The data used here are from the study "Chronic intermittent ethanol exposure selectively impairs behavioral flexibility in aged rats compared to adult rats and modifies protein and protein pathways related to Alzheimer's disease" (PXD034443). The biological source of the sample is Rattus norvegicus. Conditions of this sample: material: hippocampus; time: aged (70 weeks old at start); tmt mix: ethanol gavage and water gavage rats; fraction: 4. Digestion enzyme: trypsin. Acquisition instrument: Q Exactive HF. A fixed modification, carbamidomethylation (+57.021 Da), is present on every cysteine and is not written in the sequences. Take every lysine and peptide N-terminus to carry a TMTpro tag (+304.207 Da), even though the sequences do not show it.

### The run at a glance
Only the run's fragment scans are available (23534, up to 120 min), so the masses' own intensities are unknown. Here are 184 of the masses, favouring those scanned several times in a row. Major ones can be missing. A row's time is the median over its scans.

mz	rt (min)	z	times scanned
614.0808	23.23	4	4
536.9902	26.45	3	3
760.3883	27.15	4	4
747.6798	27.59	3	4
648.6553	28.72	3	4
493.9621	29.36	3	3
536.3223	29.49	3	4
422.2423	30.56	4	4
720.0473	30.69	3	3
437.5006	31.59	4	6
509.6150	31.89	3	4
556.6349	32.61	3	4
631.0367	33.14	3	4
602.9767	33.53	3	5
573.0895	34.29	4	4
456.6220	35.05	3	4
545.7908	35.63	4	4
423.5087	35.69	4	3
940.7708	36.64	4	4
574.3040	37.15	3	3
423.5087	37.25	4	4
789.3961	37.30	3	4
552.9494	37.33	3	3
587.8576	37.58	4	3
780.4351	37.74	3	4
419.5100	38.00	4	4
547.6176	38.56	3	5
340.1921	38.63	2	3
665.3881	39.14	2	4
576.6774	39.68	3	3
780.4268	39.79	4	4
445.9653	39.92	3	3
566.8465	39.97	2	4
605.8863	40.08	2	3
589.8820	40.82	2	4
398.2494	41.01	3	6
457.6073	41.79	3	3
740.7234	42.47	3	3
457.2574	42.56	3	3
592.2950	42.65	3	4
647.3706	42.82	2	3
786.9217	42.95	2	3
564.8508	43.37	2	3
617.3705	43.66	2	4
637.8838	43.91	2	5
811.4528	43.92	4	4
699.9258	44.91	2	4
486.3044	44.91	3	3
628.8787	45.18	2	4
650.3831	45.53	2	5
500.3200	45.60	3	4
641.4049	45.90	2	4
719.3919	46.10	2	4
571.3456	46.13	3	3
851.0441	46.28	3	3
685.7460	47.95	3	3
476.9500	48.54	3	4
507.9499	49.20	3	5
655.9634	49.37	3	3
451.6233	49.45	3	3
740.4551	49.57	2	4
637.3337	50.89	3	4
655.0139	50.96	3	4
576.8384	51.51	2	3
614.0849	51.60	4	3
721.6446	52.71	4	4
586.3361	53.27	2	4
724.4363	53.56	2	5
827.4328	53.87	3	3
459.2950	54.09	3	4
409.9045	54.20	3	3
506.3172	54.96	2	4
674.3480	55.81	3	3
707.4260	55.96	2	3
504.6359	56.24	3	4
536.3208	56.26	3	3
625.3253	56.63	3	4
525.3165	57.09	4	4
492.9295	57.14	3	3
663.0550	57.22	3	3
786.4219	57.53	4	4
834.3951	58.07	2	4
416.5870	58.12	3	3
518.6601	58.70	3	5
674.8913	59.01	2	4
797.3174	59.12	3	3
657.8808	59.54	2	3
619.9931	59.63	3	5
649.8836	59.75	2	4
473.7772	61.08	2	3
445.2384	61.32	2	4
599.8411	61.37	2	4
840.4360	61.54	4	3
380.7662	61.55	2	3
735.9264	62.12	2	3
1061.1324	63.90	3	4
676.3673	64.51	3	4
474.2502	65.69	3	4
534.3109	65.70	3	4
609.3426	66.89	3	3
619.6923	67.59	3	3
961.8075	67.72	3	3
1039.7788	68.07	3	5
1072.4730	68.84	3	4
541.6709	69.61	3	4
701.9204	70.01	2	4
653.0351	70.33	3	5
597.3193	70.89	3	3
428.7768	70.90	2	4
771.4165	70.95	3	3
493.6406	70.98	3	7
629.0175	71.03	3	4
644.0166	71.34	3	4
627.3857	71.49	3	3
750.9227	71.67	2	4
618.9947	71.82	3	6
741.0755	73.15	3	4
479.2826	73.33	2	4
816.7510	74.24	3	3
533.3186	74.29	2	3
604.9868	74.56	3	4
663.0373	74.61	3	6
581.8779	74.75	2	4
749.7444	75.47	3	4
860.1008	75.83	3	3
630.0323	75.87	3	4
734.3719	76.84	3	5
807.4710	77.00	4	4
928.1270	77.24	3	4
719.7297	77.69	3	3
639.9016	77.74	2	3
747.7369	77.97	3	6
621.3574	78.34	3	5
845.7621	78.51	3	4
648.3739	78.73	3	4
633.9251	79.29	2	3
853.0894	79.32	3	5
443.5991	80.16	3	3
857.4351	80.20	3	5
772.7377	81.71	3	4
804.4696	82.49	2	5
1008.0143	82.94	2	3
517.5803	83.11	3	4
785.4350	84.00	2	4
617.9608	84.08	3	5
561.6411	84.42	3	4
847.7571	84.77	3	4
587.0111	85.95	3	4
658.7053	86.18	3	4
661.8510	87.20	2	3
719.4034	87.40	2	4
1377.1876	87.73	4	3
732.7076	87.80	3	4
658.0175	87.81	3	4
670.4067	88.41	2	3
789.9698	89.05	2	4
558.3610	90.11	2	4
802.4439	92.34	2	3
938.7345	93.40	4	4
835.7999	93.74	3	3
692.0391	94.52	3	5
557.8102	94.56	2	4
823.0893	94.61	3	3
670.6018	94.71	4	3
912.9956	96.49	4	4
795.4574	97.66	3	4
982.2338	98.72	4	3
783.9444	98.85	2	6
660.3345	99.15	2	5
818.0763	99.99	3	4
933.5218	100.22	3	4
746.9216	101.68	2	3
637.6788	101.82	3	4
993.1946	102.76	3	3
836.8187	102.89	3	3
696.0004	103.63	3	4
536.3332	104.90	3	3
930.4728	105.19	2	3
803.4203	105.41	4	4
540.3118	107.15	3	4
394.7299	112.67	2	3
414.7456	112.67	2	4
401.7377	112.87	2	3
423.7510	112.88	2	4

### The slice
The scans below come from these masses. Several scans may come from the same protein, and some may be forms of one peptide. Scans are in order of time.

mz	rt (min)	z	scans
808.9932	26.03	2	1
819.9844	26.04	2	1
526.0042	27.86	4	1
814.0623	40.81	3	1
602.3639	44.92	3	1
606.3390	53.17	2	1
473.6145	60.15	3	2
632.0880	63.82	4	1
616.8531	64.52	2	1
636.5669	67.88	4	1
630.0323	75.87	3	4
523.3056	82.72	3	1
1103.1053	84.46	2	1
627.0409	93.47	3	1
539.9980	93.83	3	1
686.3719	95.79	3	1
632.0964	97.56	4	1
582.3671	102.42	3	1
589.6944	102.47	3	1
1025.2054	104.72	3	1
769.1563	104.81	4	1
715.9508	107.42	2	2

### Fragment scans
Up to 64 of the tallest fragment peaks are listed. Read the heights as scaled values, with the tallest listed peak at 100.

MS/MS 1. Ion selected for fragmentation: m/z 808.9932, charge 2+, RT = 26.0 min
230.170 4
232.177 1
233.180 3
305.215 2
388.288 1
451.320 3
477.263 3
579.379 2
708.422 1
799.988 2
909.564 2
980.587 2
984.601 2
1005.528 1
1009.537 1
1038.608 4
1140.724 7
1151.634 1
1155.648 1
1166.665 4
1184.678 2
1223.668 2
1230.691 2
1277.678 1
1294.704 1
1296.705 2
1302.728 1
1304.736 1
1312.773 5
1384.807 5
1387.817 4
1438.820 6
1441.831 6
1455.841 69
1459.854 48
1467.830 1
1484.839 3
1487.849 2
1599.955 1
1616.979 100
Putative peptide: GDKAGEK
Posterior probability: 90%
Could also be: none in contention
Matched peaks:
230.170 4 "?"
232.177 1 "?"
233.180 3 "?"
305.215 2 "tag ion"
388.288 1 "?"
451.320 3 "y1"
477.263 3 "b2"
579.379 2 "?"
708.422 1 "y4"
799.988 2 "p-H2O²⁺"
909.564 2 "b3"
980.587 2 "?"
984.601 2 "?"
1005.528 1 "?"
1009.537 1 "?"
1038.608 4 "?"
1140.724 7 "y5"
1151.634 1 "?"
1155.648 1 "?"
1166.665 4 "b6"
1184.678 2 "?"
1223.668 2 "?"
1230.691 2 "?"
1277.678 1 "?"
1294.704 1 "?"
1296.705 2 "?"
1302.728 1 "?"
1304.736 1 "?"
1312.773 5 "?"
1384.807 5 "?"
1387.817 4 "?"
1438.820 6 "?"
1441.831 6 "?"
1455.841 69 "?"
1459.854 48 "?"
1467.830 1 "?"
1484.839 3 "?"
1487.849 2 "?"
1599.955 1 "?"
1616.979 100 "p"

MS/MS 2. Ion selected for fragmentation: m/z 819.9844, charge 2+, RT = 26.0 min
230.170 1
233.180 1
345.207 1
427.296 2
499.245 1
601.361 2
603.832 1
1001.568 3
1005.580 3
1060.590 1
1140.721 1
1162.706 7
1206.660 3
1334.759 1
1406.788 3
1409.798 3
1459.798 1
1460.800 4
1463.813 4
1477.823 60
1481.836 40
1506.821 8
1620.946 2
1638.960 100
Putative peptide: none found

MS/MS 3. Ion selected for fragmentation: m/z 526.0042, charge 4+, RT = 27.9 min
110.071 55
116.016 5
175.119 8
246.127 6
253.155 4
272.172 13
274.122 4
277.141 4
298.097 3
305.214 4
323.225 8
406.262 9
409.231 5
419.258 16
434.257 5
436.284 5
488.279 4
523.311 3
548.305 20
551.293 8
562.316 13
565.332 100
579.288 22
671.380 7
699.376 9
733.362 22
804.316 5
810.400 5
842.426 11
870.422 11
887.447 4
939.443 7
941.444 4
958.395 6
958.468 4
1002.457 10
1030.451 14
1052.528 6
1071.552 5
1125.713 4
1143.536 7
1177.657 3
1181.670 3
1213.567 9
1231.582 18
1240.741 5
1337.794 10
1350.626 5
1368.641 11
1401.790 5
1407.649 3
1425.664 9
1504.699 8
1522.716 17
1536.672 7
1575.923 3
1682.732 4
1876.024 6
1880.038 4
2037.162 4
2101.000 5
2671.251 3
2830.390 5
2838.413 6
Putative peptide: NCPGHCLMFDHRPR
Posterior probability: 99%
Could also be: none in contention
Matched peaks:
110.071 55 "imm(H)"
116.016 5 "?"
175.119 8 "y1"
246.127 6 "internal CL-CO"
253.155 4 "?"
272.172 13 "y2"
274.122 4 "internal CL"
277.141 4 "?"
298.097 3 "internal HC"
305.214 4 "tag ion"
323.225 8 "?"
406.262 9 "?"
409.231 5 "?"
419.258 16 "b1"
434.257 5 "?"
436.284 5 "?"
488.279 4 "?"
523.311 3 "?"
548.305 20 "y4-NH3"
551.293 8 "a2"
562.316 13 "?"
565.332 100 "y4"
579.288 22 "b2"
671.380 7 "?"
699.376 9 "?"
733.362 22 "b4"
804.316 5 "?"
810.400 5 "y6-NH3"
842.426 11 "a5"
870.422 11 "b5"
887.447 4 "?"
939.443 7 "?"
941.444 4 "y7-NH3"
958.395 6 "?"
958.468 4 "y7"
1002.457 10 "a6"
1030.451 14 "b6"
1052.528 6 "?"
1071.552 5 "y8"
1125.713 4 "?"
1143.536 7 "b7"
1177.657 3 "?"
1181.670 3 "?"
1213.567 9 "y9-H2O"
1231.582 18 "y9"
1240.741 5 "?"
1337.794 10 "?"
1350.626 5 "y10-H2O"
1368.641 11 "y10"
1401.790 5 "?"
1407.649 3 "y11-H2O"
1425.664 9 "y11"
1504.699 8 "y12-H2O"
1522.716 17 "y12"
1536.672 7 "b10"
1575.923 3 "?"
1682.732 4 "y13"
1876.024 6 "?"
1880.038 4 "?"
2037.162 4 "?"
2101.000 5 "p"
2671.251 3 "?"
2830.390 5 "?"
2838.413 6 "?"

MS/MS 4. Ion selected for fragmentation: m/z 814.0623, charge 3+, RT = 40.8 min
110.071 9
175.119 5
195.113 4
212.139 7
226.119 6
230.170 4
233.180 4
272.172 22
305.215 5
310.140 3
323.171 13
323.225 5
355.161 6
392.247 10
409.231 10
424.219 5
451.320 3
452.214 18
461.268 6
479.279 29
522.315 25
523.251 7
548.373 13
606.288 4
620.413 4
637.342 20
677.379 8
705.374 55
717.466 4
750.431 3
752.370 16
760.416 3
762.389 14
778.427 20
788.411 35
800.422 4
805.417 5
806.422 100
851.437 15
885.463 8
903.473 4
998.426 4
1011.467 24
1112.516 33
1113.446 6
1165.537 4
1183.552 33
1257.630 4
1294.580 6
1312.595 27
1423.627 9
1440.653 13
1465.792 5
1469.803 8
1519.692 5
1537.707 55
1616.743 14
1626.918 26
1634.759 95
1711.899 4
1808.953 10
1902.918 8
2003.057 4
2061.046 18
Putative peptide: SSPETPPQEATCVDDIHPR
Posterior probability: 99%
Could also be: none in contention
Matched peaks:
110.071 9 "imm(H)"
175.119 5 "y1"
195.113 4 "internal PP"
212.139 7 "?"
226.119 6 "internal PQ"
230.170 4 "?"
233.180 4 "?"
272.172 22 "y2"
305.215 5 "tag ion"
310.140 3 "?"
323.171 13 "internal PPQ"
323.225 5 "?"
355.161 6 "internal PQE"
392.247 10 "b1"
409.231 10 "y3"
424.219 5 "internal TPPQ"
451.320 3 "?"
452.214 18 "internal PPQE"
461.268 6 "b2-H2O"
479.279 29 "b2"
522.315 25 "y4"
523.251 7 "internal PPQEA"
548.373 13 "?"
606.288 4 "?"
620.413 4 "?"
637.342 20 "y5"
677.379 8 "a4"
705.374 55 "b4"
717.466 4 "?"
750.431 3 "?"
752.370 16 "y6"
760.416 3 "?"
762.389 14 "?"
778.427 20 "a5"
788.411 35 "b5-H2O"
800.422 4 "?"
805.417 5 "?"
806.422 100 "b5"
851.437 15 "y7"
885.463 8 "b6-H2O"
903.473 4 "b6"
998.426 4 "?"
1011.467 24 "y8"
1112.516 33 "y9"
1113.446 6 "?"
1165.537 4 "y10-H2O"
1183.552 33 "y10"
1257.630 4 "b9"
1294.580 6 "y11-H2O"
1312.595 27 "y11"
1423.627 9 "y12-NH3"
1440.653 13 "y12"
1465.792 5 "?"
1469.803 8 "?"
1519.692 5 "y13-H2O"
1537.707 55 "y13"
1616.743 14 "y14-H2O"
1626.918 26 "?"
1634.759 95 "y14"
1711.899 4 "?"
1808.953 10 "?"
1902.918 8 "?"
2003.057 4 "?"
2061.046 18 "?"

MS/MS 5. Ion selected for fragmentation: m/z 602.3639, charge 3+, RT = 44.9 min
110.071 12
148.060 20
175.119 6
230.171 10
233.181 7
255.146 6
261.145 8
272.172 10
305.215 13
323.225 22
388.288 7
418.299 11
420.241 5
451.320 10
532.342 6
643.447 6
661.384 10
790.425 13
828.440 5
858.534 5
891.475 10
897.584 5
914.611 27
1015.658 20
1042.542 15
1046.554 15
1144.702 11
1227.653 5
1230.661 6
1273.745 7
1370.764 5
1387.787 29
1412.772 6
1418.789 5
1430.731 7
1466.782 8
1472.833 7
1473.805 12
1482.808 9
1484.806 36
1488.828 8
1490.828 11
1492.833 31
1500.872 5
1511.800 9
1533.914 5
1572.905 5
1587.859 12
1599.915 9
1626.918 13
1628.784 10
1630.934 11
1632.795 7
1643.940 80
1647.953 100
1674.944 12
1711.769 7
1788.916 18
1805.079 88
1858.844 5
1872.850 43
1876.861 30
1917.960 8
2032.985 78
Putative peptide: INEETPLKPR
Posterior probability: 99%
Could also be: none in contention
Matched peaks:
110.071 12 "?"
148.060 20 "?"
175.119 6 "y1"
230.171 10 "?"
233.181 7 "?"
255.146 6 "y2-NH3"
261.145 8 "?"
272.172 10 "y2"
305.215 13 "tag ion"
323.225 22 "?"
388.288 7 "?"
418.299 11 "b1"
420.241 5 "?"
451.320 10 "?"
532.342 6 "b2"
643.447 6 "?"
661.384 10 "b3"
790.425 13 "b4"
828.440 5 "?"
858.534 5 "?"
891.475 10 "b5"
897.584 5 "y5-NH3"
914.611 27 "y5"
1015.658 20 "y6"
1042.542 15 "?"
1046.554 15 "?"
1144.702 11 "y7"
1227.653 5 "?"
1230.661 6 "?"
1273.745 7 "y8"
1370.764 5 "y9-NH3"
1387.787 29 "y9"
1412.772 6 "?"
1418.789 5 "?"
1430.731 7 "?"
1466.782 8 "?"
1472.833 7 "?"
1473.805 12 "?"
1482.808 9 "?"
1484.806 36 "?"
1488.828 8 "?"
1490.828 11 "?"
1492.833 31 "?"
1500.872 5 "?"
1511.800 9 "?"
1533.914 5 "b8"
1572.905 5 "?"
1587.859 12 "?"
1599.915 9 "?"
1626.918 13 "?"
1628.784 10 "?"
1630.934 11 "?"
1632.795 7 "?"
1643.940 80 "?"
1647.953 100 "?"
1674.944 12 "?"
1711.769 7 "?"
1788.916 18 "?"
1805.079 88 "p"
1858.844 5 "?"
1872.850 43 "?"
1876.861 30 "?"
1917.960 8 "?"
2032.985 78 "?"

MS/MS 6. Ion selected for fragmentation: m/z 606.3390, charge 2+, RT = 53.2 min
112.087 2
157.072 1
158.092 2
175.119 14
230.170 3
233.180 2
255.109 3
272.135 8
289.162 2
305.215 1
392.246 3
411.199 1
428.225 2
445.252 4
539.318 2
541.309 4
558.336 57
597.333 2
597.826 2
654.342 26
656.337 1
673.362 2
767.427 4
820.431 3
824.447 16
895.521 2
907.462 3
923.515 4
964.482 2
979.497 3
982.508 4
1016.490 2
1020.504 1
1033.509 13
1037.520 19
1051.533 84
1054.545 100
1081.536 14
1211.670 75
Putative peptide: SFDIGVNR
Posterior probability: 99%
Could also be: none in contention
Matched peaks:
112.087 2 "imm(R-NH3)"
157.072 1 "?"
158.092 2 "y1-NH3"
175.119 14 "y1"
230.170 3 "?"
233.180 2 "?"
255.109 3 "?"
272.135 8 "y2-NH3"
289.162 2 "y2"
305.215 1 "tag ion"
392.246 3 "b1"
411.199 1 "?"
428.225 2 "y4-NH3"
445.252 4 "y4"
539.318 2 "b2"
541.309 4 "y5-NH3"
558.336 57 "y5"
597.333 2 "p-H2O²⁺"
597.826 2 "p-NH3²⁺"
654.342 26 "b3"
656.337 1 "y6-NH3"
673.362 2 "y6"
767.427 4 "b4"
820.431 3 "y7"
824.447 16 "b5"
895.521 2 "a6"
907.462 3 "?"
923.515 4 "b6"
964.482 2 "?"
979.497 3 "?"
982.508 4 "?"
1016.490 2 "?"
1020.504 1 "?"
1033.509 13 "?"
1037.520 19 "?"
1051.533 84 "?"
1054.545 100 "?"
1081.536 14 "?"
1211.670 75 "p"

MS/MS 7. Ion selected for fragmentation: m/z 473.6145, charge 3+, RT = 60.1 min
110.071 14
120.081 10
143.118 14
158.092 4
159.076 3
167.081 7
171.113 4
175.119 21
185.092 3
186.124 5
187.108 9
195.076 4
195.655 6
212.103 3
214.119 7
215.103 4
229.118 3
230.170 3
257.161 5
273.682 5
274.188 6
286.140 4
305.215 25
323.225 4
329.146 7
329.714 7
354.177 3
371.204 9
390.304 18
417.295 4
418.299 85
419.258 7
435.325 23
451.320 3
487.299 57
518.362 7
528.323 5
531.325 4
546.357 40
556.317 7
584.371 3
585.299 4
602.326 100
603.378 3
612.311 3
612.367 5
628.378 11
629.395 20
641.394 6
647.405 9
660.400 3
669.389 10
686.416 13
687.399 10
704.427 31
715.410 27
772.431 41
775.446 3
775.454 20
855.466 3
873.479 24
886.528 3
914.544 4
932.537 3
Putative peptide: LQTGLDVNVR
Posterior probability: 99%
Could also be: none in contention
Matched peaks:
110.071 14 "?"
120.081 10 "?"
143.118 14 "internal GL-CO"
158.092 4 "y1-NH3"
159.076 3 "internal TG"
167.081 7 "?"
171.113 4 "internal GL"
175.119 21 "y1"
185.092 3 "?"
186.124 5 "internal VN-CO"
187.108 9 "internal DV-CO"
195.076 4 "?"
195.655 6 "?"
212.103 3 "?"
214.119 7 "internal VN"
215.103 4 "internal DV"
229.118 3 "internal LD"
230.170 3 "?"
257.161 5 "y2-NH3"
273.682 5 "?"
274.188 6 "y2"
286.140 4 "internal GLD"
305.215 25 "tag ion"
323.225 4 "?"
329.146 7 "internal DVN"
329.714 7 "?"
354.177 3 "?"
371.204 9 "y3-NH3"
390.304 18 "a1"
417.295 4 "?"
418.299 85 "b1"
419.258 7 "?"
435.325 23 "?"
451.320 3 "?"
487.299 57 "y4"
518.362 7 "a2"
528.323 5 "?"
531.325 4 "?"
546.357 40 "b2"
556.317 7 "?"
584.371 3 "?"
585.299 4 "y5-NH3"
602.326 100 "y5"
603.378 3 "?"
612.311 3 "?"
612.367 5 "?"
628.378 11 "?"
629.395 20 "b3-H2O"
641.394 6 "?"
647.405 9 "b3"
660.400 3 "?"
669.389 10 "?"
686.416 13 "b4-H2O"
687.399 10 "b4-NH3"
704.427 31 "b4"
715.410 27 "y6"
772.431 41 "y7"
775.446 3 "?"
775.454 20 "?"
855.466 3 "y8-H2O"
873.479 24 "y8"
886.528 3 "?"
914.544 4 "?"
932.537 3 "b6"

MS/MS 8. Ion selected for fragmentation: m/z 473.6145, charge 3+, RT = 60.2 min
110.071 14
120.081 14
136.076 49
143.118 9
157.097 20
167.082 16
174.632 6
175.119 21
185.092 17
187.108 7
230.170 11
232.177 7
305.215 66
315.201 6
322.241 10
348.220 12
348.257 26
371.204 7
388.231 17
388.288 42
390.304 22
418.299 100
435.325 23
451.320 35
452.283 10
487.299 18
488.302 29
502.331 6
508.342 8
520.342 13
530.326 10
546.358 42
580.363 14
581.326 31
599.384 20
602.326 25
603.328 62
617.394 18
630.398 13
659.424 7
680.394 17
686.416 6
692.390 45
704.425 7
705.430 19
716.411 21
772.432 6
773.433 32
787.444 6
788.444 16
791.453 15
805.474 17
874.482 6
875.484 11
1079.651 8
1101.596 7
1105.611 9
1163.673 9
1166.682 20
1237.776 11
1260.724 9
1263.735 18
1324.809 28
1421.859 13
Same precursor as scan 7 and at about the same time. Shared peaks include scan 7's b1, b2, b4, y1, y4, y5 and y7.
Putative peptide: LQTGLDVNVR
Posterior probability: 99%
Could also be: none in contention
Matched peaks:
110.071 14 "?"
120.081 14 "?"
136.076 49 "?"
143.118 9 "?"
157.097 20 "?"
167.082 16 "?"
174.632 6 "?"
175.119 21 "y1"
185.092 17 "?"
187.108 7 "?"
230.170 11 "?"
232.177 7 "?"
305.215 66 "tag ion"
315.201 6 "?"
322.241 10 "?"
348.220 12 "?"
348.257 26 "?"
371.204 7 "y3-NH3"
388.231 17 "y3"
388.288 42 "?"
390.304 22 "a1"
418.299 100 "b1"
435.325 23 "?"
451.320 35 "?"
452.283 10 "?"
487.299 18 "y4"
488.302 29 "?"
502.331 6 "?"
508.342 8 "?"
520.342 13 "?"
530.326 10 "?"
546.358 42 "b2"
580.363 14 "?"
581.326 31 "?"
599.384 20 "?"
602.326 25 "y5"
603.328 62 "?"
617.394 18 "?"
630.398 13 "?"
659.424 7 "?"
680.394 17 "?"
686.416 6 "b4-H2O"
692.390 45 "?"
704.425 7 "b4"
705.430 19 "?"
716.411 21 "?"
772.432 6 "y7"
773.433 32 "?"
787.444 6 "?"
788.444 16 "?"
791.453 15 "?"
805.474 17 "?"
874.482 6 "?"
875.484 11 "?"
1079.651 8 "?"
1101.596 7 "?"
1105.611 9 "?"
1163.673 9 "?"
1166.682 20 "?"
1237.776 11 "?"
1260.724 9 "?"
1263.735 18 "?"
1324.809 28 "?"
1421.859 13 "?"

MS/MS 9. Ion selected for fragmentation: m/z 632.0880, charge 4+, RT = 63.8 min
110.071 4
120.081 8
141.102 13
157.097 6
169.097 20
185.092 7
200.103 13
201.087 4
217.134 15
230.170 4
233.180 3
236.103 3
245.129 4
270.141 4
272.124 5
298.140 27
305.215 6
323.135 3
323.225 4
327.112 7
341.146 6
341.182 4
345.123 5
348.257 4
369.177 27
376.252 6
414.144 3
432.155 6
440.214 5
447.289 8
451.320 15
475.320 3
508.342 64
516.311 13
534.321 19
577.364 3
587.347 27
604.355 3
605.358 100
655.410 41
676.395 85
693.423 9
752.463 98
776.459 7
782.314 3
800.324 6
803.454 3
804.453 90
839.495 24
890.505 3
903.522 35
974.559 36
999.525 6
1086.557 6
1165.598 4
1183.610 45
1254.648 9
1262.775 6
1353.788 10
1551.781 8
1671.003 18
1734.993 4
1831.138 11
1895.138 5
Putative peptide: AASAAQVAPAEAPSCSPFGK
Posterior probability: 99%
Could also be: none in contention
Matched peaks:
110.071 4 "?"
120.081 8 "imm(F)"
141.102 13 "internal AP-CO"
157.097 6 "internal PS-CO"
169.097 20 "internal AP"
185.092 7 "internal PS"
200.103 13 "internal AQ"
201.087 4 "internal AE"
217.134 15 "internal PF-CO"
230.170 4 "?"
233.180 3 "?"
236.103 3 "?"
245.129 4 "internal PF"
270.141 4 "?"
272.124 5 "internal AEA"
298.140 27 "internal PAE"
305.215 6 "tag ion"
323.135 3 "?"
323.225 4 "?"
327.112 7 "internal PSC-H2O"
341.146 6 "?"
341.182 4 "?"
345.123 5 "internal PSC"
348.257 4 "a1"
369.177 27 "internal APAE"
376.252 6 "b1"
414.144 3 "?"
432.155 6 "internal PSCS"
440.214 5 "?"
447.289 8 "b2"
451.320 15 "y1"
475.320 3 "?"
508.342 64 "y2"
516.311 13 "b3-H2O"
534.321 19 "b3"
577.364 3 "a4"
587.347 27 "b4-H2O"
604.355 3 "?"
605.358 100 "b4"
655.410 41 "y3"
676.395 85 "b5"
693.423 9 "?"
752.463 98 "y4"
776.459 7 "a6"
782.314 3 "?"
800.324 6 "?"
803.454 3 "?"
804.453 90 "b6"
839.495 24 "y5"
890.505 3 "?"
903.522 35 "b7"
974.559 36 "b8"
999.525 6 "y6"
1086.557 6 "y7"
1165.598 4 "y8-H2O"
1183.610 45 "y8"
1254.648 9 "y9"
1262.775 6 "?"
1353.788 10 "?"
1551.781 8 "y12"
1671.003 18 "?"
1734.993 4 "?"
1831.138 11 "?"
1895.138 5 "?"

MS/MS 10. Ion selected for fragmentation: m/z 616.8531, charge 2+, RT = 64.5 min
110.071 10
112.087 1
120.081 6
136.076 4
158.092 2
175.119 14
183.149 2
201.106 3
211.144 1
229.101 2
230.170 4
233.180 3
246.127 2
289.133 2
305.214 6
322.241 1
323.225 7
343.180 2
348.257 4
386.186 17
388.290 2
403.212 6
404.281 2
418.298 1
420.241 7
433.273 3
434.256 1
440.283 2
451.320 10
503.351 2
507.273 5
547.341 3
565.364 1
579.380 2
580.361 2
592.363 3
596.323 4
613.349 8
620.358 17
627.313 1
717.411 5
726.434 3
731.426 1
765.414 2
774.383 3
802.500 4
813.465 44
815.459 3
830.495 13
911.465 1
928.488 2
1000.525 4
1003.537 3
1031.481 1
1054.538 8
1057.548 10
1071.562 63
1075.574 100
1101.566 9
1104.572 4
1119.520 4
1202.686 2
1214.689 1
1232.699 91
Putative peptide: DSLPLPMR
Posterior probability: 99%
Could also be: none in contention
Matched peaks:
110.071 10 "?"
112.087 1 "imm(R-NH3)"
120.081 6 "?"
136.076 4 "?"
158.092 2 "y1-NH3"
175.119 14 "y1"
183.149 2 "?"
201.106 3 "?"
211.144 1 "?"
229.101 2 "?"
230.170 4 "?"
233.180 3 "?"
246.127 2 "?"
289.133 2 "y2-NH3"
305.214 6 "tag ion"
322.241 1 "?"
323.225 7 "?"
343.180 2 "?"
348.257 4 "?"
386.186 17 "y3-NH3"
388.290 2 "?"
403.212 6 "y3"
404.281 2 "?"
418.298 1 "?"
420.241 7 "b1"
433.273 3 "?"
434.256 1 "?"
440.283 2 "?"
451.320 10 "?"
503.351 2 "?"
507.273 5 "b2"
547.341 3 "?"
565.364 1 "?"
579.380 2 "?"
580.361 2 "?"
592.363 3 "a3"
596.323 4 "y5-NH3"
613.349 8 "y5"
620.358 17 "b3"
627.313 1 "?"
717.411 5 "b4"
726.434 3 "y6"
731.426 1 "?"
765.414 2 "?"
774.383 3 "?"
802.500 4 "a5"
813.465 44 "y7"
815.459 3 "?"
830.495 13 "b5"
911.465 1 "?"
928.488 2 "?"
1000.525 4 "?"
1003.537 3 "?"
1031.481 1 "?"
1054.538 8 "?"
1057.548 10 "?"
1071.562 63 "?"
1075.574 100 "?"
1101.566 9 "?"
1104.572 4 "?"
1119.520 4 "?"
1202.686 2 "?"
1214.689 1 "?"
1232.699 91 "p"

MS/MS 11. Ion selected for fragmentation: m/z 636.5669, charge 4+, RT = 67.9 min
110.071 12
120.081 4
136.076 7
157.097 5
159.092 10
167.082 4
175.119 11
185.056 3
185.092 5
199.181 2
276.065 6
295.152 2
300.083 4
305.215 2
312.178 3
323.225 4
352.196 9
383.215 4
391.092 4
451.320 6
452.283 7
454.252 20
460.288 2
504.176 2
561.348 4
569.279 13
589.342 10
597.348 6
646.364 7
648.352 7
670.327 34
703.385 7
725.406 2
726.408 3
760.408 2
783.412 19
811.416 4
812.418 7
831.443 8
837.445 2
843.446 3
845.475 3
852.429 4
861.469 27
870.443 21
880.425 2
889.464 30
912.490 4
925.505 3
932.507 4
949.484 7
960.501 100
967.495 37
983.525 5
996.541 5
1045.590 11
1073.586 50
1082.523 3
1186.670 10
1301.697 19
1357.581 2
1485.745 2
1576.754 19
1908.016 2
Putative peptide: FHGGWALIDCDPSLTDAAHR
Posterior probability: 99%
Could also be: none in contention
Matched peaks:
110.071 12 "imm(H)"
120.081 4 "imm(F)"
136.076 7 "?"
157.097 5 "internal PS-CO"
159.092 10 "imm(W)"
167.082 4 "internal PS-H2O"
175.119 11 "y1"
185.056 3 "?"
185.092 5 "internal PS"
199.181 2 "?"
276.065 6 "internal DC"
295.152 2 "y2-NH3"
300.083 4 "?"
305.215 2 "tag ion"
312.178 3 "y2"
323.225 4 "?"
352.196 9 "b4²⁺"
383.215 4 "y3"
391.092 4 "internal DCD"
451.320 6 "?"
452.283 7 "b1"
454.252 20 "y4"
460.288 2 "?"
504.176 2 "internal IDCD"
561.348 4 "a2"
569.279 13 "y5"
589.342 10 "b2"
597.348 6 "?"
646.364 7 "b3"
648.352 7 "?"
670.327 34 "y6"
703.385 7 "b4"
725.406 2 "?"
726.408 3 "?"
760.408 2 "?"
783.412 19 "y7"
811.416 4 "?"
812.418 7 "?"
831.443 8 "?"
837.445 2 "?"
843.446 3 "?"
845.475 3 "?"
852.429 4 "y8-H2O"
861.469 27 "a5"
870.443 21 "y8"
880.425 2 "?"
889.464 30 "b5"
912.490 4 "?"
925.505 3 "?"
932.507 4 "a6"
949.484 7 "y9-H2O"
960.501 100 "b6"
967.495 37 "y9"
983.525 5 "?"
996.541 5 "?"
1045.590 11 "a7"
1073.586 50 "b7"
1082.523 3 "y10"
1186.670 10 "b8"
1301.697 19 "b9"
1357.581 2 "y12"
1485.745 2 "?"
1576.754 19 "b11"
1908.016 2 "?"
Likely interfering peptide: VDEYLAWQHTALR (3+, m/z 636.01): 460.29 (y4), 597.35 (y5), 648.35 (b3), 725.41 (y6), 811.42 (b4)

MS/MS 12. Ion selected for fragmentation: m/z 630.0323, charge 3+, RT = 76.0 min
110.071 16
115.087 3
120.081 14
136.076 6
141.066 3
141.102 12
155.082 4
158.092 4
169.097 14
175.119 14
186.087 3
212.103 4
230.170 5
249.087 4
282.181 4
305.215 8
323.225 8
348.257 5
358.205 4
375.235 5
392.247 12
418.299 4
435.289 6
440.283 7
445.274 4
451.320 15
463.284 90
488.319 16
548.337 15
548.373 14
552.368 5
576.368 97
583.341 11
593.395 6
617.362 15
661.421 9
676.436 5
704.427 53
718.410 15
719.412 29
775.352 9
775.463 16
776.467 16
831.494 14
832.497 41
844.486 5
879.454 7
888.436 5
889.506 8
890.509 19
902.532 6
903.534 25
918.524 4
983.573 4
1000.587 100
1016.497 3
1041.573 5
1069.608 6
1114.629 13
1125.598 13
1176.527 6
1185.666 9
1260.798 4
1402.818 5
Putative peptide: SAIQANPALTELSLR
Posterior probability: 99%
Could also be: none in contention
Matched peaks:
110.071 16 "?"
115.087 3 "?"
120.081 14 "?"
136.076 6 "?"
141.066 3 "?"
141.102 12 "internal PA-CO"
155.082 4 "?"
158.092 4 "y1-NH3"
169.097 14 "internal PA"
175.119 14 "y1"
186.087 3 "internal AN"
212.103 4 "internal NP"
230.170 5 "?"
249.087 4 "?"
282.181 4 "internal PAL"
305.215 8 "tag ion"
323.225 8 "?"
348.257 5 "?"
358.205 4 "y3-NH3"
375.235 5 "y3"
392.247 12 "b1"
418.299 4 "?"
435.289 6 "a2"
440.283 7 "?"
445.274 4 "b2-H2O"
451.320 15 "?"
463.284 90 "b2"
488.319 16 "y4"
548.337 15 "?"
548.373 14 "a3"
552.368 5 "?"
576.368 97 "b3"
583.341 11 "?"
593.395 6 "?"
617.362 15 "y5"
661.421 9 "?"
676.436 5 "a4"
704.427 53 "b4"
718.410 15 "y6"
719.412 29 "?"
775.352 9 "?"
775.463 16 "b5"
776.467 16 "?"
831.494 14 "y7"
832.497 41 "?"
844.486 5 "?"
879.454 7 "?"
888.436 5 "?"
889.506 8 "b6"
890.509 19 "?"
902.532 6 "y8"
903.534 25 "?"
918.524 4 "?"
983.573 4 "?"
1000.587 100 "?"
1016.497 3 "?"
1041.573 5 "?"
1069.608 6 "?"
1114.629 13 "?"
1125.598 13 "?"
1176.527 6 "?"
1185.666 9 "?"
1260.798 4 "?"
1402.818 5 "?"

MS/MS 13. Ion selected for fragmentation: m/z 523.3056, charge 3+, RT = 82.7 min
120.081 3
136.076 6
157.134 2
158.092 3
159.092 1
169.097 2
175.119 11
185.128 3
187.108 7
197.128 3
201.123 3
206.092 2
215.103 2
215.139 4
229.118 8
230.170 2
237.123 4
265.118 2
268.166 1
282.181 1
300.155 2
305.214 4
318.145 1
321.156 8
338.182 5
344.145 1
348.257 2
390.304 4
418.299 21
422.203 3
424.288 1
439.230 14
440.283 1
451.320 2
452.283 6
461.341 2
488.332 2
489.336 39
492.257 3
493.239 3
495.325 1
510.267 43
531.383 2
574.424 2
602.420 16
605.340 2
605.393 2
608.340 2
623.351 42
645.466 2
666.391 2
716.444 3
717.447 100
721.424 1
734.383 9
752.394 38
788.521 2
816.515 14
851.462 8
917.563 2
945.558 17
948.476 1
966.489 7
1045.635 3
Putative peptide: LALDVEIATYR
Posterior probability: 99%
Could also be: none in contention
Matched peaks:
120.081 3 "?"
136.076 6 "imm(Y)"
157.134 2 "internal AL-CO"
158.092 3 "y1-NH3"
159.092 1 "?"
169.097 2 "?"
175.119 11 "y1"
185.128 3 "internal AL"
187.108 7 "internal DV-CO"
197.128 3 "?"
201.123 3 "internal LD-CO"
206.092 2 "?"
215.103 2 "internal DV"
215.139 4 "?"
229.118 8 "internal LD"
230.170 2 "?"
237.123 4 "internal TY-CO"
265.118 2 "internal TY"
268.166 1 "?"
282.181 1 "?"
300.155 2 "internal ALD"
305.214 4 "tag ion"
318.145 1 "?"
321.156 8 "y2-NH3"
338.182 5 "y2"
344.145 1 "internal DVE"
348.257 2 "?"
390.304 4 "a1"
418.299 21 "b1"
422.203 3 "y3-NH3"
424.288 1 "?"
439.230 14 "y3"
440.283 1 "?"
451.320 2 "?"
452.283 6 "?"
461.341 2 "a2"
488.332 2 "?"
489.336 39 "b2"
492.257 3 "y4-H2O"
493.239 3 "y4-NH3"
495.325 1 "?"
510.267 43 "y4"
531.383 2 "?"
574.424 2 "a3"
602.420 16 "b3"
605.340 2 "y5-H2O"
605.393 2 "?"
608.340 2 "?"
623.351 42 "y5"
645.466 2 "?"
666.391 2 "?"
716.444 3 "?"
717.447 100 "b4"
721.424 1 "?"
734.383 9 "y6-H2O"
752.394 38 "y6"
788.521 2 "a5"
816.515 14 "b5"
851.462 8 "y7"
917.563 2 "a6"
945.558 17 "b6"
948.476 1 "y8-H2O"
966.489 7 "y8"
1045.635 3 "?"

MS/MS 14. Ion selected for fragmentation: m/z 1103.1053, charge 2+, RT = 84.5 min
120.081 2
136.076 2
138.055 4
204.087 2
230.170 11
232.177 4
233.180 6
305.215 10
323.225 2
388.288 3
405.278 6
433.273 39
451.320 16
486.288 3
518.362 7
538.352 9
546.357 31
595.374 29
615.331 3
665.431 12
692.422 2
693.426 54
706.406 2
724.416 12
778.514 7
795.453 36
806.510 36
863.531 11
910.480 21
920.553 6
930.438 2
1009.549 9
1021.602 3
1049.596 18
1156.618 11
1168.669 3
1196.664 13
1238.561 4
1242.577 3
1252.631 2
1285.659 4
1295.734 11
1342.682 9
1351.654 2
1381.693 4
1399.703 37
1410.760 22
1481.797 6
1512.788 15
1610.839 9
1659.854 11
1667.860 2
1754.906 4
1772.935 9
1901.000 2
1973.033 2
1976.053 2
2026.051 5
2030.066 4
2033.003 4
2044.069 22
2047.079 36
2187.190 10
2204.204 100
Putative peptide: QLFIGGEFVDAEGSK
Posterior probability: 99%
Could also be: none in contention
Matched peaks:
120.081 2 "imm(F)"
136.076 2 "?"
138.055 4 "?"
204.087 2 "?"
230.170 11 "?"
232.177 4 "?"
233.180 6 "?"
305.215 10 "tag ion"
323.225 2 "?"
388.288 3 "?"
405.278 6 "a1"
433.273 39 "b1"
451.320 16 "y1"
486.288 3 "?"
518.362 7 "a2"
538.352 9 "y2"
546.357 31 "b2"
595.374 29 "y3"
615.331 3 "?"
665.431 12 "a3"
692.422 2 "?"
693.426 54 "b3"
706.406 2 "y4-H2O"
724.416 12 "y4"
778.514 7 "a4"
795.453 36 "y5"
806.510 36 "b4"
863.531 11 "b5"
910.480 21 "y6"
920.553 6 "b6"
930.438 2 "?"
1009.549 9 "y7"
1021.602 3 "a7"
1049.596 18 "b7"
1156.618 11 "y8"
1168.669 3 "a8"
1196.664 13 "b8"
1238.561 4 "?"
1242.577 3 "?"
1252.631 2 "?"
1285.659 4 "y9"
1295.734 11 "b9"
1342.682 9 "y10"
1351.654 2 "?"
1381.693 4 "y11-H2O"
1399.703 37 "y11"
1410.760 22 "b10"
1481.797 6 "b11"
1512.788 15 "y12"
1610.839 9 "b12"
1659.854 11 "y13"
1667.860 2 "b13"
1754.906 4 "b14"
1772.935 9 "y14"
1901.000 2 "?"
1973.033 2 "?"
1976.053 2 "?"
2026.051 5 "?"
2030.066 4 "?"
2033.003 4 "?"
2044.069 22 "?"
2047.079 36 "?"
2187.190 10 "?"
2204.204 100 "?"

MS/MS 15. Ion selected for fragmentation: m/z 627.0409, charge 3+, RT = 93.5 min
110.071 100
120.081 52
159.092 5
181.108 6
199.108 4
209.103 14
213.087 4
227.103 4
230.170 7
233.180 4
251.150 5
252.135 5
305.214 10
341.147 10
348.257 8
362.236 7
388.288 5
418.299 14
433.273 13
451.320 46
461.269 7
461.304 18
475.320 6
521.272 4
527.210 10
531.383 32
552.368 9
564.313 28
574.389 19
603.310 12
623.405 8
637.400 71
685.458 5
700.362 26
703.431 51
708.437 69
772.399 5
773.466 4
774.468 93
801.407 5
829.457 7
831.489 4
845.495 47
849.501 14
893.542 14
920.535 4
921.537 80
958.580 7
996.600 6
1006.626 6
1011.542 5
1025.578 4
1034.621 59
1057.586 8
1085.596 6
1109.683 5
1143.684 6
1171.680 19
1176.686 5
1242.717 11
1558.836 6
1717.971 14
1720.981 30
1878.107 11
Putative peptide: GVIEAFLHAWK
Posterior probability: 99%
Could also be: none in contention
Matched peaks:
110.071 100 "imm(H)"
120.081 52 "imm(F)"
159.092 5 "imm(W)"
181.108 6 "internal HA-CO"
199.108 4 "?"
209.103 14 "internal HA"
213.087 4 "?"
227.103 4 "?"
230.170 7 "?"
233.180 4 "?"
251.150 5 "internal LH"
252.135 5 "?"
305.214 10 "tag ion"
341.147 10 "?"
348.257 8 "?"
362.236 7 "b1"
388.288 5 "?"
418.299 14 "?"
433.273 13 "?"
451.320 46 "y1"
461.269 7 "?"
461.304 18 "b2"
475.320 6 "?"
521.272 4 "?"
527.210 10 "?"
531.383 32 "?"
552.368 9 "?"
564.313 28 "?"
574.389 19 "b3"
603.310 12 "?"
623.405 8 "?"
637.400 71 "y2"
685.458 5 "?"
700.362 26 "?"
703.431 51 "b4"
708.437 69 "y3"
772.399 5 "?"
773.466 4 "?"
774.468 93 "b5"
801.407 5 "?"
829.457 7 "?"
831.489 4 "?"
845.495 47 "y4"
849.501 14 "?"
893.542 14 "a6"
920.535 4 "?"
921.537 80 "b6"
958.580 7 "y5"
996.600 6 "?"
1006.626 6 "a7"
1011.542 5 "?"
1025.578 4 "?"
1034.621 59 "b7"
1057.586 8 "?"
1085.596 6 "?"
1109.683 5 "?"
1143.684 6 "a8"
1171.680 19 "b8"
1176.686 5 "y7"
1242.717 11 "b9"
1558.836 6 "?"
1717.971 14 "?"
1720.981 30 "?"
1878.107 11 "?"

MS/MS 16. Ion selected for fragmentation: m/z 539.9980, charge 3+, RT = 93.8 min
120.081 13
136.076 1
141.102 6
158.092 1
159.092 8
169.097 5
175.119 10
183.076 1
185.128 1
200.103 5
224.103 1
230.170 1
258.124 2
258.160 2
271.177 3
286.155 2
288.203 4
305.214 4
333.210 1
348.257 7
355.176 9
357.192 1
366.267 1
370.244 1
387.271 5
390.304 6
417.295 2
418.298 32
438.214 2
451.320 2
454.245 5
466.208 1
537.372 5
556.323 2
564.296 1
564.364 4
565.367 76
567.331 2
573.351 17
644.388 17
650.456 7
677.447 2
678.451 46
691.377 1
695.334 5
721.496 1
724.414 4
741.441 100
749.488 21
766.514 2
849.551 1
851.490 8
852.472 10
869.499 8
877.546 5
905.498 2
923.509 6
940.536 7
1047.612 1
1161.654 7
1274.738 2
Putative peptide: IFIAQPAWVLR
Posterior probability: 99%
Could also be: none in contention
Matched peaks:
120.081 13 "imm(F)"
136.076 1 "?"
141.102 6 "internal PA-CO"
158.092 1 "y1-NH3"
159.092 8 "imm(W)"
169.097 5 "internal PA"
175.119 10 "y1"
183.076 1 "?"
185.128 1 "internal IA"
200.103 5 "internal AQ"
224.103 1 "?"
230.170 1 "?"
258.124 2 "internal AW"
258.160 2 "internal WV-CO"
271.177 3 "y2-NH3"
286.155 2 "internal WV"
288.203 4 "y2"
305.214 4 "tag ion"
333.210 1 "?"
348.257 7 "?"
355.176 9 "internal PAW"
357.192 1 "internal AWV"
366.267 1 "?"
370.244 1 "y3-NH3"
387.271 5 "y3"
390.304 6 "a1"
417.295 2 "?"
418.298 32 "b1"
438.214 2 "?"
451.320 2 "?"
454.245 5 "internal PAWV"
466.208 1 "?"
537.372 5 "a2"
556.323 2 "y4-NH3"
564.296 1 "?"
564.364 4 "?"
565.367 76 "b2"
567.331 2 "internal PAWVL"
573.351 17 "y4"
644.388 17 "y5"
650.456 7 "a3"
677.447 2 "?"
678.451 46 "b3"
691.377 1 "?"
695.334 5 "?"
721.496 1 "a4"
724.414 4 "y6-NH3"
741.441 100 "y6"
749.488 21 "b4"
766.514 2 "?"
849.551 1 "a5"
851.490 8 "?"
852.472 10 "y7-NH3"
869.499 8 "y7"
877.546 5 "b5"
905.498 2 "?"
923.509 6 "y8-NH3"
940.536 7 "y8"
1047.612 1 "?"
1161.654 7 "?"
1274.738 2 "?"

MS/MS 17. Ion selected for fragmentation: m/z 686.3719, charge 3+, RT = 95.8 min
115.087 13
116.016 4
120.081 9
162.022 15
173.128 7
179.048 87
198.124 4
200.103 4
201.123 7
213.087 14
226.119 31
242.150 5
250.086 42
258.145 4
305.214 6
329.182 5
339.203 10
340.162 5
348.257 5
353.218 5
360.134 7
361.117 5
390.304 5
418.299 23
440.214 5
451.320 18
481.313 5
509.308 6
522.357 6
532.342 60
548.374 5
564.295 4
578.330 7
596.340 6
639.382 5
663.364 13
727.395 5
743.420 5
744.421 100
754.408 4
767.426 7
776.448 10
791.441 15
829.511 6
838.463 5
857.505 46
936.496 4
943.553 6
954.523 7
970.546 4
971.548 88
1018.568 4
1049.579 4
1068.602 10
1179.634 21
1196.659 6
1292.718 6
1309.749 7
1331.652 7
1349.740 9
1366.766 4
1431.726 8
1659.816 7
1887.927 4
Putative peptide: INPDINPQLGISLQAC
Posterior probability: 99%
Could also be: none in contention
Matched peaks:
115.087 13 "?"
116.016 4 "?"
120.081 9 "?"
162.022 15 "?"
173.128 7 "internal IS-CO"
179.048 87 "y1"
198.124 4 "internal PQ-CO"
200.103 4 "internal QA"
201.123 7 "internal IS"
213.087 14 "internal PD"
226.119 31 "internal PQ"
242.150 5 "internal QL"
250.086 42 "y2"
258.145 4 "internal GIS"
305.214 6 "tag ion"
329.182 5 "internal SLQ"
339.203 10 "internal PQL"
340.162 5 "internal NPQ"
348.257 5 "?"
353.218 5 "?"
360.134 7 "y3-H2O"
361.117 5 "y3-NH3"
390.304 5 "a1"
418.299 23 "b1"
440.214 5 "internal NPDI"
451.320 18 "?"
481.313 5 "?"
509.308 6 "internal PQLGI"
522.357 6 "?"
532.342 60 "b2"
548.374 5 "?"
564.295 4 "?"
578.330 7 "?"
596.340 6 "internal PQLGIS"
639.382 5 "?"
663.364 13 "?"
727.395 5 "b4-NH3"
743.420 5 "?"
744.421 100 "b4"
754.408 4 "?"
767.426 7 "?"
776.448 10 "?"
791.441 15 "?"
829.511 6 "a5"
838.463 5 "?"
857.505 46 "b5"
936.496 4 "?"
943.553 6 "a6"
954.523 7 "b6-NH3"
970.546 4 "?"
971.548 88 "b6"
1018.568 4 "?"
1049.579 4 "?"
1068.602 10 "b7"
1179.634 21 "b8-NH3"
1196.659 6 "b8"
1292.718 6 "b9-NH3"
1309.749 7 "b9"
1331.652 7 "?"
1349.740 9 "b10-NH3"
1366.766 4 "b10"
1431.726 8 "?"
1659.816 7 "?"
1887.927 4 "?"

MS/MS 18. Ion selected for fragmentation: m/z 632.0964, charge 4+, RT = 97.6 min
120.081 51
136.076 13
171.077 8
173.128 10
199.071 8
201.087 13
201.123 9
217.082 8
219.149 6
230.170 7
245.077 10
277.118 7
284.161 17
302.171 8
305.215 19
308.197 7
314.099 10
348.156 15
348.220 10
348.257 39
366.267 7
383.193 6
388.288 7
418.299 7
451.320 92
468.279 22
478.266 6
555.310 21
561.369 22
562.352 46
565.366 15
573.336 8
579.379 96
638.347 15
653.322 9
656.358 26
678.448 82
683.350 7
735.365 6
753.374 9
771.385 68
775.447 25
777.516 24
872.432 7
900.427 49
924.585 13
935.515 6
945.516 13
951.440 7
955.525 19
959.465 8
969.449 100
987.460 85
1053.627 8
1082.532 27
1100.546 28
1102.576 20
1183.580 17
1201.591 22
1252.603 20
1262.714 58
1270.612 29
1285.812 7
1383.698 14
Putative peptide: YSTDESITSLAEFVVQK
Posterior probability: 99%
Could also be: none in contention
Matched peaks:
120.081 51 "imm(F)"
136.076 13 "imm(Y)"
171.077 8 "?"
173.128 10 "internal SI-CO"
199.071 8 "internal TD-H2O"
201.087 13 "internal AE"
201.123 9 "internal SI"
217.082 8 "internal TD"
219.149 6 "?"
230.170 7 "?"
245.077 10 "internal DE"
277.118 7 "internal EF"
284.161 17 "internal SIT-H2O"
302.171 8 "internal SIT"
305.215 19 "tag ion"
308.197 7 "?"
314.099 10 "?"
348.156 15 "internal AEF"
348.220 10 "?"
348.257 39 "?"
366.267 7 "?"
383.193 6 "?"
388.288 7 "?"
418.299 7 "?"
451.320 92 "y1"
468.279 22 "b1"
478.266 6 "?"
555.310 21 "b2"
561.369 22 "y2-H2O"
562.352 46 "y2-NH3"
565.366 15 "?"
573.336 8 "?"
579.379 96 "y2"
638.347 15 "b3-H2O"
653.322 9 "?"
656.358 26 "b3"
678.448 82 "y3"
683.350 7 "?"
735.365 6 "?"
753.374 9 "b4-H2O"
771.385 68 "b4"
775.447 25 "?"
777.516 24 "y4"
872.432 7 "a5"
900.427 49 "b5"
924.585 13 "y5"
935.515 6 "y14²⁺"
945.516 13 "?"
951.440 7 "?"
955.525 19 "?"
959.465 8 "a6"
969.449 100 "b6-H2O"
987.460 85 "b6"
1053.627 8 "y6"
1082.532 27 "b7-H2O"
1100.546 28 "b7"
1102.576 20 "?"
1183.580 17 "b8-H2O"
1201.591 22 "b8"
1252.603 20 "?"
1262.714 58 "?"
1270.612 29 "b9-H2O"
1285.812 7 "?"
1383.698 14 "b10-H2O"

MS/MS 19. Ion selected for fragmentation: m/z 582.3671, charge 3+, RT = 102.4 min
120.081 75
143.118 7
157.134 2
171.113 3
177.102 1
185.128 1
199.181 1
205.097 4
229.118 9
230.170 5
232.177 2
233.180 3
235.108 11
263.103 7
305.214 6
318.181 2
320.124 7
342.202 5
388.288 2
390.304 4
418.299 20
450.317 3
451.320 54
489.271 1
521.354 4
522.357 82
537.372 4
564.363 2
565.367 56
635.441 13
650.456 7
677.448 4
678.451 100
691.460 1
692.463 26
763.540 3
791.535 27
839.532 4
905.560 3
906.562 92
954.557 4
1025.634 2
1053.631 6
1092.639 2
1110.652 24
Putative peptide: LFLIDFGLAK
Posterior probability: 99%
Could also be: none in contention
Matched peaks:
120.081 75 "imm(F)"
143.118 7 "internal GL-CO"
157.134 2 "internal LA-CO"
171.113 3 "internal GL"
177.102 1 "internal FG-CO"
185.128 1 "internal LA"
199.181 1 "?"
205.097 4 "internal FG"
229.118 9 "internal ID"
230.170 5 "?"
232.177 2 "?"
233.180 3 "?"
235.108 11 "internal DF-CO"
263.103 7 "internal DF"
305.214 6 "tag ion"
318.181 2 "internal FGL"
320.124 7 "internal DFG"
342.202 5 "internal LID"
388.288 2 "?"
390.304 4 "a1"
418.299 20 "b1"
450.317 3 "?"
451.320 54 "y1"
489.271 1 "internal FLID"
521.354 4 "?"
522.357 82 "y2"
537.372 4 "a2"
564.363 2 "?"
565.367 56 "b2"
635.441 13 "y3"
650.456 7 "a3"
677.448 4 "?"
678.451 100 "b3"
691.460 1 "?"
692.463 26 "y4"
763.540 3 "a4"
791.535 27 "b4"
839.532 4 "y5"
905.560 3 "?"
906.562 92 "b5"
954.557 4 "y6"
1025.634 2 "a6"
1053.631 6 "b6"
1092.639 2 "b7-H2O"
1110.652 24 "b7"

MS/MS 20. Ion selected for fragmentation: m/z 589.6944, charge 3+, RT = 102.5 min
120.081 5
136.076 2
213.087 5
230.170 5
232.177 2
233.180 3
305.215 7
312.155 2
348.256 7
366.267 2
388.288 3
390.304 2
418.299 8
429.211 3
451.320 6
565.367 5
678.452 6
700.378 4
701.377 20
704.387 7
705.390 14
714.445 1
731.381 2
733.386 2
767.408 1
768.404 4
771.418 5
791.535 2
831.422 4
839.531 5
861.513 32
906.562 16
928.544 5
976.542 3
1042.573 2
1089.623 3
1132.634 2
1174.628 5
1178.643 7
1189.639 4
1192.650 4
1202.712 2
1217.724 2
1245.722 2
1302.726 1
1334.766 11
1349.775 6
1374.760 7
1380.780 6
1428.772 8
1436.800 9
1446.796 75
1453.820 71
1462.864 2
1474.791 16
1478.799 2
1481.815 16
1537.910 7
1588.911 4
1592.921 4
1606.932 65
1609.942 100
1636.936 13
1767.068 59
Putative peptide: LFLIDFGLAK with a sodium ion in place of a proton (+21.982 Da) (unlocalised)
Posterior probability: 40%
Could also be: none in contention
Matched peaks:
120.081 5 "imm(F)"
136.076 2 "?"
213.087 5 "?"
230.170 5 "?"
232.177 2 "?"
233.180 3 "?"
305.215 7 "tag ion"
312.155 2 "?"
348.256 7 "?"
366.267 2 "?"
388.288 3 "?"
390.304 2 "a1"
418.299 8 "b1"
429.211 3 "?"
451.320 6 "y1"
565.367 5 "b2"
678.452 6 "b3"
700.378 4 "?"
701.377 20 "?"
704.387 7 "?"
705.390 14 "?"
714.445 1 "?"
731.381 2 "?"
733.386 2 "?"
767.408 1 "?"
768.404 4 "?"
771.418 5 "?"
791.535 2 "b4"
831.422 4 "?"
839.531 5 "y5"
861.513 32 "?"
906.562 16 "?"
928.544 5 "b5"
976.542 3 "y6"
1042.573 2 "?"
1089.623 3 "y7"
1132.634 2 "b7"
1174.628 5 "?"
1178.643 7 "?"
1189.639 4 "?"
1192.650 4 "?"
1202.712 2 "y8"
1217.724 2 "a8"
1245.722 2 "b8"
1302.726 1 "?"
1334.766 11 "?"
1349.775 6 "y9"
1374.760 7 "?"
1380.780 6 "?"
1428.772 8 "?"
1436.800 9 "?"
1446.796 75 "?"
1453.820 71 "?"
1462.864 2 "?"
1474.791 16 "?"
1478.799 2 "?"
1481.815 16 "?"
1537.910 7 "?"
1588.911 4 "?"
1592.921 4 "?"
1606.932 65 "?"
1609.942 100 "?"
1636.936 13 "?"
1767.068 59 "p"

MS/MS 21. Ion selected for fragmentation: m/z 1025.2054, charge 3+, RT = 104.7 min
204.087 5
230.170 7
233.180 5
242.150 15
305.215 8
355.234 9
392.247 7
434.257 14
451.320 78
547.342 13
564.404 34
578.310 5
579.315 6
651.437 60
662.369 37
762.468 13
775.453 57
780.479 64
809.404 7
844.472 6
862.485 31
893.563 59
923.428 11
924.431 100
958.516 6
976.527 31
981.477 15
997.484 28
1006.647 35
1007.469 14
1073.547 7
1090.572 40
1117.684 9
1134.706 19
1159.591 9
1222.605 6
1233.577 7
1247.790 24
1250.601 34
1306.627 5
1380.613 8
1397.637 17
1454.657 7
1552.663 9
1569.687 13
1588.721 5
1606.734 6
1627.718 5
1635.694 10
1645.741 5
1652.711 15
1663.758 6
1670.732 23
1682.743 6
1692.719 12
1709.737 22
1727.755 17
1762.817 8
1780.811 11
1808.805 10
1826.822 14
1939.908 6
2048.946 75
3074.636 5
Putative peptide: ELDLSNNCM(ox)GDTGVLQLLESLK
Posterior probability: 99%
Could also be: none in contention
Matched peaks:
204.087 5 "?"
230.170 7 "?"
233.180 5 "?"
242.150 15 "internal LQ"
305.215 8 "tag ion"
355.234 9 "internal LQL"
392.247 7 "?"
434.257 14 "b1"
451.320 78 "y1"
547.342 13 "b2"
564.404 34 "y2"
578.310 5 "?"
579.315 6 "?"
651.437 60 "y3"
662.369 37 "b3"
762.468 13 "y4-H2O"
775.453 57 "b4"
780.479 64 "y4"
809.404 7 "?"
844.472 6 "b5-H2O"
862.485 31 "b5"
893.563 59 "y5"
923.428 11 "?"
924.431 100 "?"
958.516 6 "b6-H2O"
976.527 31 "b6"
981.477 15 "?"
997.484 28 "?"
1006.647 35 "y6"
1007.469 14 "?"
1073.547 7 "b7-NH3"
1090.572 40 "b7"
1117.684 9 "y7-NH3"
1134.706 19 "y7"
1159.591 9 "?"
1222.605 6 "a8"
1233.577 7 "b8-NH3"
1247.790 24 "y8"
1250.601 34 "b8"
1306.627 5 "?"
1380.613 8 "b9-NH3"
1397.637 17 "b9"
1454.657 7 "b10"
1552.663 9 "b11-NH3"
1569.687 13 "b11"
1588.721 5 "?"
1606.734 6 "b12-CH4SO"
1627.718 5 "?"
1635.694 10 "?"
1645.741 5 "?"
1652.711 15 "b12-H2O"
1663.758 6 "b13-CH4SO"
1670.732 23 "b12"
1682.743 6 "?"
1692.719 12 "?"
1709.737 22 "b13-H2O"
1727.755 17 "b13"
1762.817 8 "b14-CH4SO"
1780.811 11 "?"
1808.805 10 "b14-H2O"
1826.822 14 "b14"
1939.908 6 "b15"
2048.946 75 "?"
3074.636 5 "?"

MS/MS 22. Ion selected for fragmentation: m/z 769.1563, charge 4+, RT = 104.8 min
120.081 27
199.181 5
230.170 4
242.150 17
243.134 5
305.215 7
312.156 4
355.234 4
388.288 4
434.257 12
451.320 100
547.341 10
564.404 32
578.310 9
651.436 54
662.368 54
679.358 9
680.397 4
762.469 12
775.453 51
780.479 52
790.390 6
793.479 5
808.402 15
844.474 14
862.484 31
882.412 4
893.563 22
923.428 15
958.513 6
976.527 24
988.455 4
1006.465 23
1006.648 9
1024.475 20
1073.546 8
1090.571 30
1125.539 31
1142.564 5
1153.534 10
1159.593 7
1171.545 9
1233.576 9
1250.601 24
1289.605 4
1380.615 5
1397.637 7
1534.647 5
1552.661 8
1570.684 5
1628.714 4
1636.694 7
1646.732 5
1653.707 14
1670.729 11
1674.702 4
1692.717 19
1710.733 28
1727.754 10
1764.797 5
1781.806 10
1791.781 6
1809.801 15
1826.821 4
Same neutral mass as scan 21, at another charge and at about the same time. The peaks in common include that scan's b13, b14, y1, y2, y3, y4, y5 and y6.
Putative peptide: ELDLSNNCM(ox)GDTGVLQLLESLK
Posterior probability: 99%
Could also be: none in contention
Matched peaks:
120.081 27 "?"
199.181 5 "?"
230.170 4 "?"
242.150 17 "internal LQ"
243.134 5 "internal LE"
305.215 7 "tag ion"
312.156 4 "?"
355.234 4 "internal LQL"
388.288 4 "?"
434.257 12 "b1"
451.320 100 "y1"
547.341 10 "b2"
564.404 32 "y2"
578.310 9 "?"
651.436 54 "y3"
662.368 54 "b3"
679.358 9 "?"
680.397 4 "?"
762.469 12 "y4-H2O"
775.453 51 "b4"
780.479 52 "y4"
790.390 6 "?"
793.479 5 "?"
808.402 15 "?"
844.474 14 "b5-H2O"
862.484 31 "b5"
882.412 4 "?"
893.563 22 "y5"
923.428 15 "?"
958.513 6 "b6-H2O"
976.527 24 "b6"
988.455 4 "?"
1006.465 23 "?"
1006.648 9 "y6"
1024.475 20 "?"
1073.546 8 "b7-NH3"
1090.571 30 "b7"
1125.539 31 "?"
1142.564 5 "?"
1153.534 10 "?"
1159.593 7 "?"
1171.545 9 "?"
1233.576 9 "b8-NH3"
1250.601 24 "b8"
1289.605 4 "?"
1380.615 5 "b9-NH3"
1397.637 7 "b9"
1534.647 5 "?"
1552.661 8 "b11-NH3"
1570.684 5 "?"
1628.714 4 "?"
1636.694 7 "?"
1646.732 5 "?"
1653.707 14 "b12-NH3"
1670.729 11 "b12"
1674.702 4 "?"
1692.717 19 "?"
1710.733 28 "b13-NH3"
1727.754 10 "b13"
1764.797 5 "?"
1781.806 10 "?"
1791.781 6 "?"
1809.801 15 "b14-NH3"
1826.821 4 "b14"

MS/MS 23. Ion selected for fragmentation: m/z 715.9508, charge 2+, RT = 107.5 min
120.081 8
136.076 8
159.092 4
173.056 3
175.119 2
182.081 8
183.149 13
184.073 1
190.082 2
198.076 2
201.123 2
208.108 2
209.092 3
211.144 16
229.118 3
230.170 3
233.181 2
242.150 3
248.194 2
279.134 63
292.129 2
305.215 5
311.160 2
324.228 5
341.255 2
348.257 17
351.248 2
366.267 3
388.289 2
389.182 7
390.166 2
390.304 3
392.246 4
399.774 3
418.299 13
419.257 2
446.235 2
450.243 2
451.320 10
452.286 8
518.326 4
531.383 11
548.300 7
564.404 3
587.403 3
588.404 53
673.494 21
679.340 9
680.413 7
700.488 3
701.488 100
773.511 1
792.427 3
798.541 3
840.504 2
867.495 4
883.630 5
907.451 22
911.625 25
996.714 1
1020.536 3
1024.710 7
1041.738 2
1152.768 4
Putative peptide: LLGIPLLQPY
Posterior probability: 99%
Could also be: none in contention
Matched peaks:
120.081 8 "?"
136.076 8 "imm(Y)"
159.092 4 "?"
173.056 3 "?"
175.119 2 "?"
182.081 8 "y1"
183.149 13 "internal IP-CO"
184.073 1 "?"
190.082 2 "?"
198.076 2 "?"
201.123 2 "?"
208.108 2 "?"
209.092 3 "?"
211.144 16 "internal IP"
229.118 3 "?"
230.170 3 "?"
233.181 2 "?"
242.150 3 "internal LQ"
248.194 2 "?"
279.134 63 "y2"
292.129 2 "?"
305.215 5 "tag ion"
311.160 2 "?"
324.228 5 "internal IPL"
341.255 2 "?"
348.257 17 "?"
351.248 2 "?"
366.267 3 "?"
388.289 2 "?"
389.182 7 "y3-H2O"
390.166 2 "y3-NH3"
390.304 3 "a1"
392.246 4 "?"
399.774 3 "?"
418.299 13 "b1"
419.257 2 "?"
446.235 2 "?"
450.243 2 "?"
451.320 10 "?"
452.286 8 "internal PLLQ"
518.326 4 "?"
531.383 11 "b2"
548.300 7 "?"
564.404 3 "?"
587.403 3 "?"
588.404 53 "b3"
673.494 21 "a4"
679.340 9 "?"
680.413 7 "?"
700.488 3 "?"
701.488 100 "b4"
773.511 1 "?"
792.427 3 "?"
798.541 3 "b5"
840.504 2 "?"
867.495 4 "?"
883.630 5 "a6"
907.451 22 "?"
911.625 25 "b6"
996.714 1 "a7"
1020.536 3 "?"
1024.710 7 "b7"
1041.738 2 "?"
1152.768 4 "b8"

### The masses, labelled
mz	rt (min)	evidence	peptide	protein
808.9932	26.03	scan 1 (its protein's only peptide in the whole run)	GDKAGEK	Pde1c (rests on one peptide)
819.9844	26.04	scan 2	not assigned	-
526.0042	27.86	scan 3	NCPGHCLMFDHRPR	Tars1
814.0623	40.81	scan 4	SSPETPPQEATCVDDIHPR	Inpp5f
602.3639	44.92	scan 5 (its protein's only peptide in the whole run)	INEETPLKPR	Ganc (rests on one peptide)
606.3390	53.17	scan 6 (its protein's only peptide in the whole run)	SFDIGVNR	Enpp6 (rests on one peptide)
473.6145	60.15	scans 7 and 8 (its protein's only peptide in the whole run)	LQTGLDVNVR	Mindy2 (rests on one peptide)
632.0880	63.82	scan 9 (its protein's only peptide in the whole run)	AASAAQVAPAEAPSCSPFGK	Mpp1 (rests on one peptide)
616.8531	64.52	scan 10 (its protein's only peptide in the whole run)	DSLPLPMR	Gpsm1 (rests on one peptide)
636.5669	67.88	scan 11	FHGGWALIDCDPSLTDAAHR	Inpp5f
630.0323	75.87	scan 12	SAIQANPALTELSLR	Rnh1
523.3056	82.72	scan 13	LALDVEIATYR	Krt5 (or a close relative), a contaminant
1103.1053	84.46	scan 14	QLFIGGEFVDAEGSK	Aldh1l1
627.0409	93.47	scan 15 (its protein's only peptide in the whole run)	GVIEAFLHAWK	Man1b1 (rests on one peptide)
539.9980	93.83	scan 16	IFIAQPAWVLR	Dnajc13
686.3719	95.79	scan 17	INPDINPQLGISLQAC	Elmod1
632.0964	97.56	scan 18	YSTDESITSLAEFVVQK	Dnajc13
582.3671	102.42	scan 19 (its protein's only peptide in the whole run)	LFLIDFGLAK	Csnk1a1 (rests on one peptide)
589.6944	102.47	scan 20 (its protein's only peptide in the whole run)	LFLIDFGLAK and a sodium ion in place of a proton (+21.982 Da), position not fixed by the fragments (only a guess)	Csnk1a1, if the peptide is right (rests on one peptide)
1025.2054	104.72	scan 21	ELDLSNNCM(ox)GDTGVLQLLESLK	a variant or close relative of Rnh1
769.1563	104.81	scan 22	ELDLSNNCM(ox)GDTGVLQLLESLK	a variant or close relative of Rnh1
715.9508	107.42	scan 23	LLGIPLLQPY	Tbcel

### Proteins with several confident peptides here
- Scans 4 and 11: 2 peptides of Inositol polyphosphate-5-phosphatase F (Inpp5f, A0A8I5ZLP4). These scans cover residues 266-284 and 626-645 of its 1140 residues.
- Scans 12, 21 and 22: 2 peptides of Ribonuclease inhibitor (Rnh1, P29315) or of its close relatives.
- Scans 16 and 18: 2 peptides of DnaJ heat shock protein family (Hsp40) member C13 (Dnajc13, A0A8I6AFJ7). These scans cover residues 226-242 and 1995-2005 of its 2251 residues.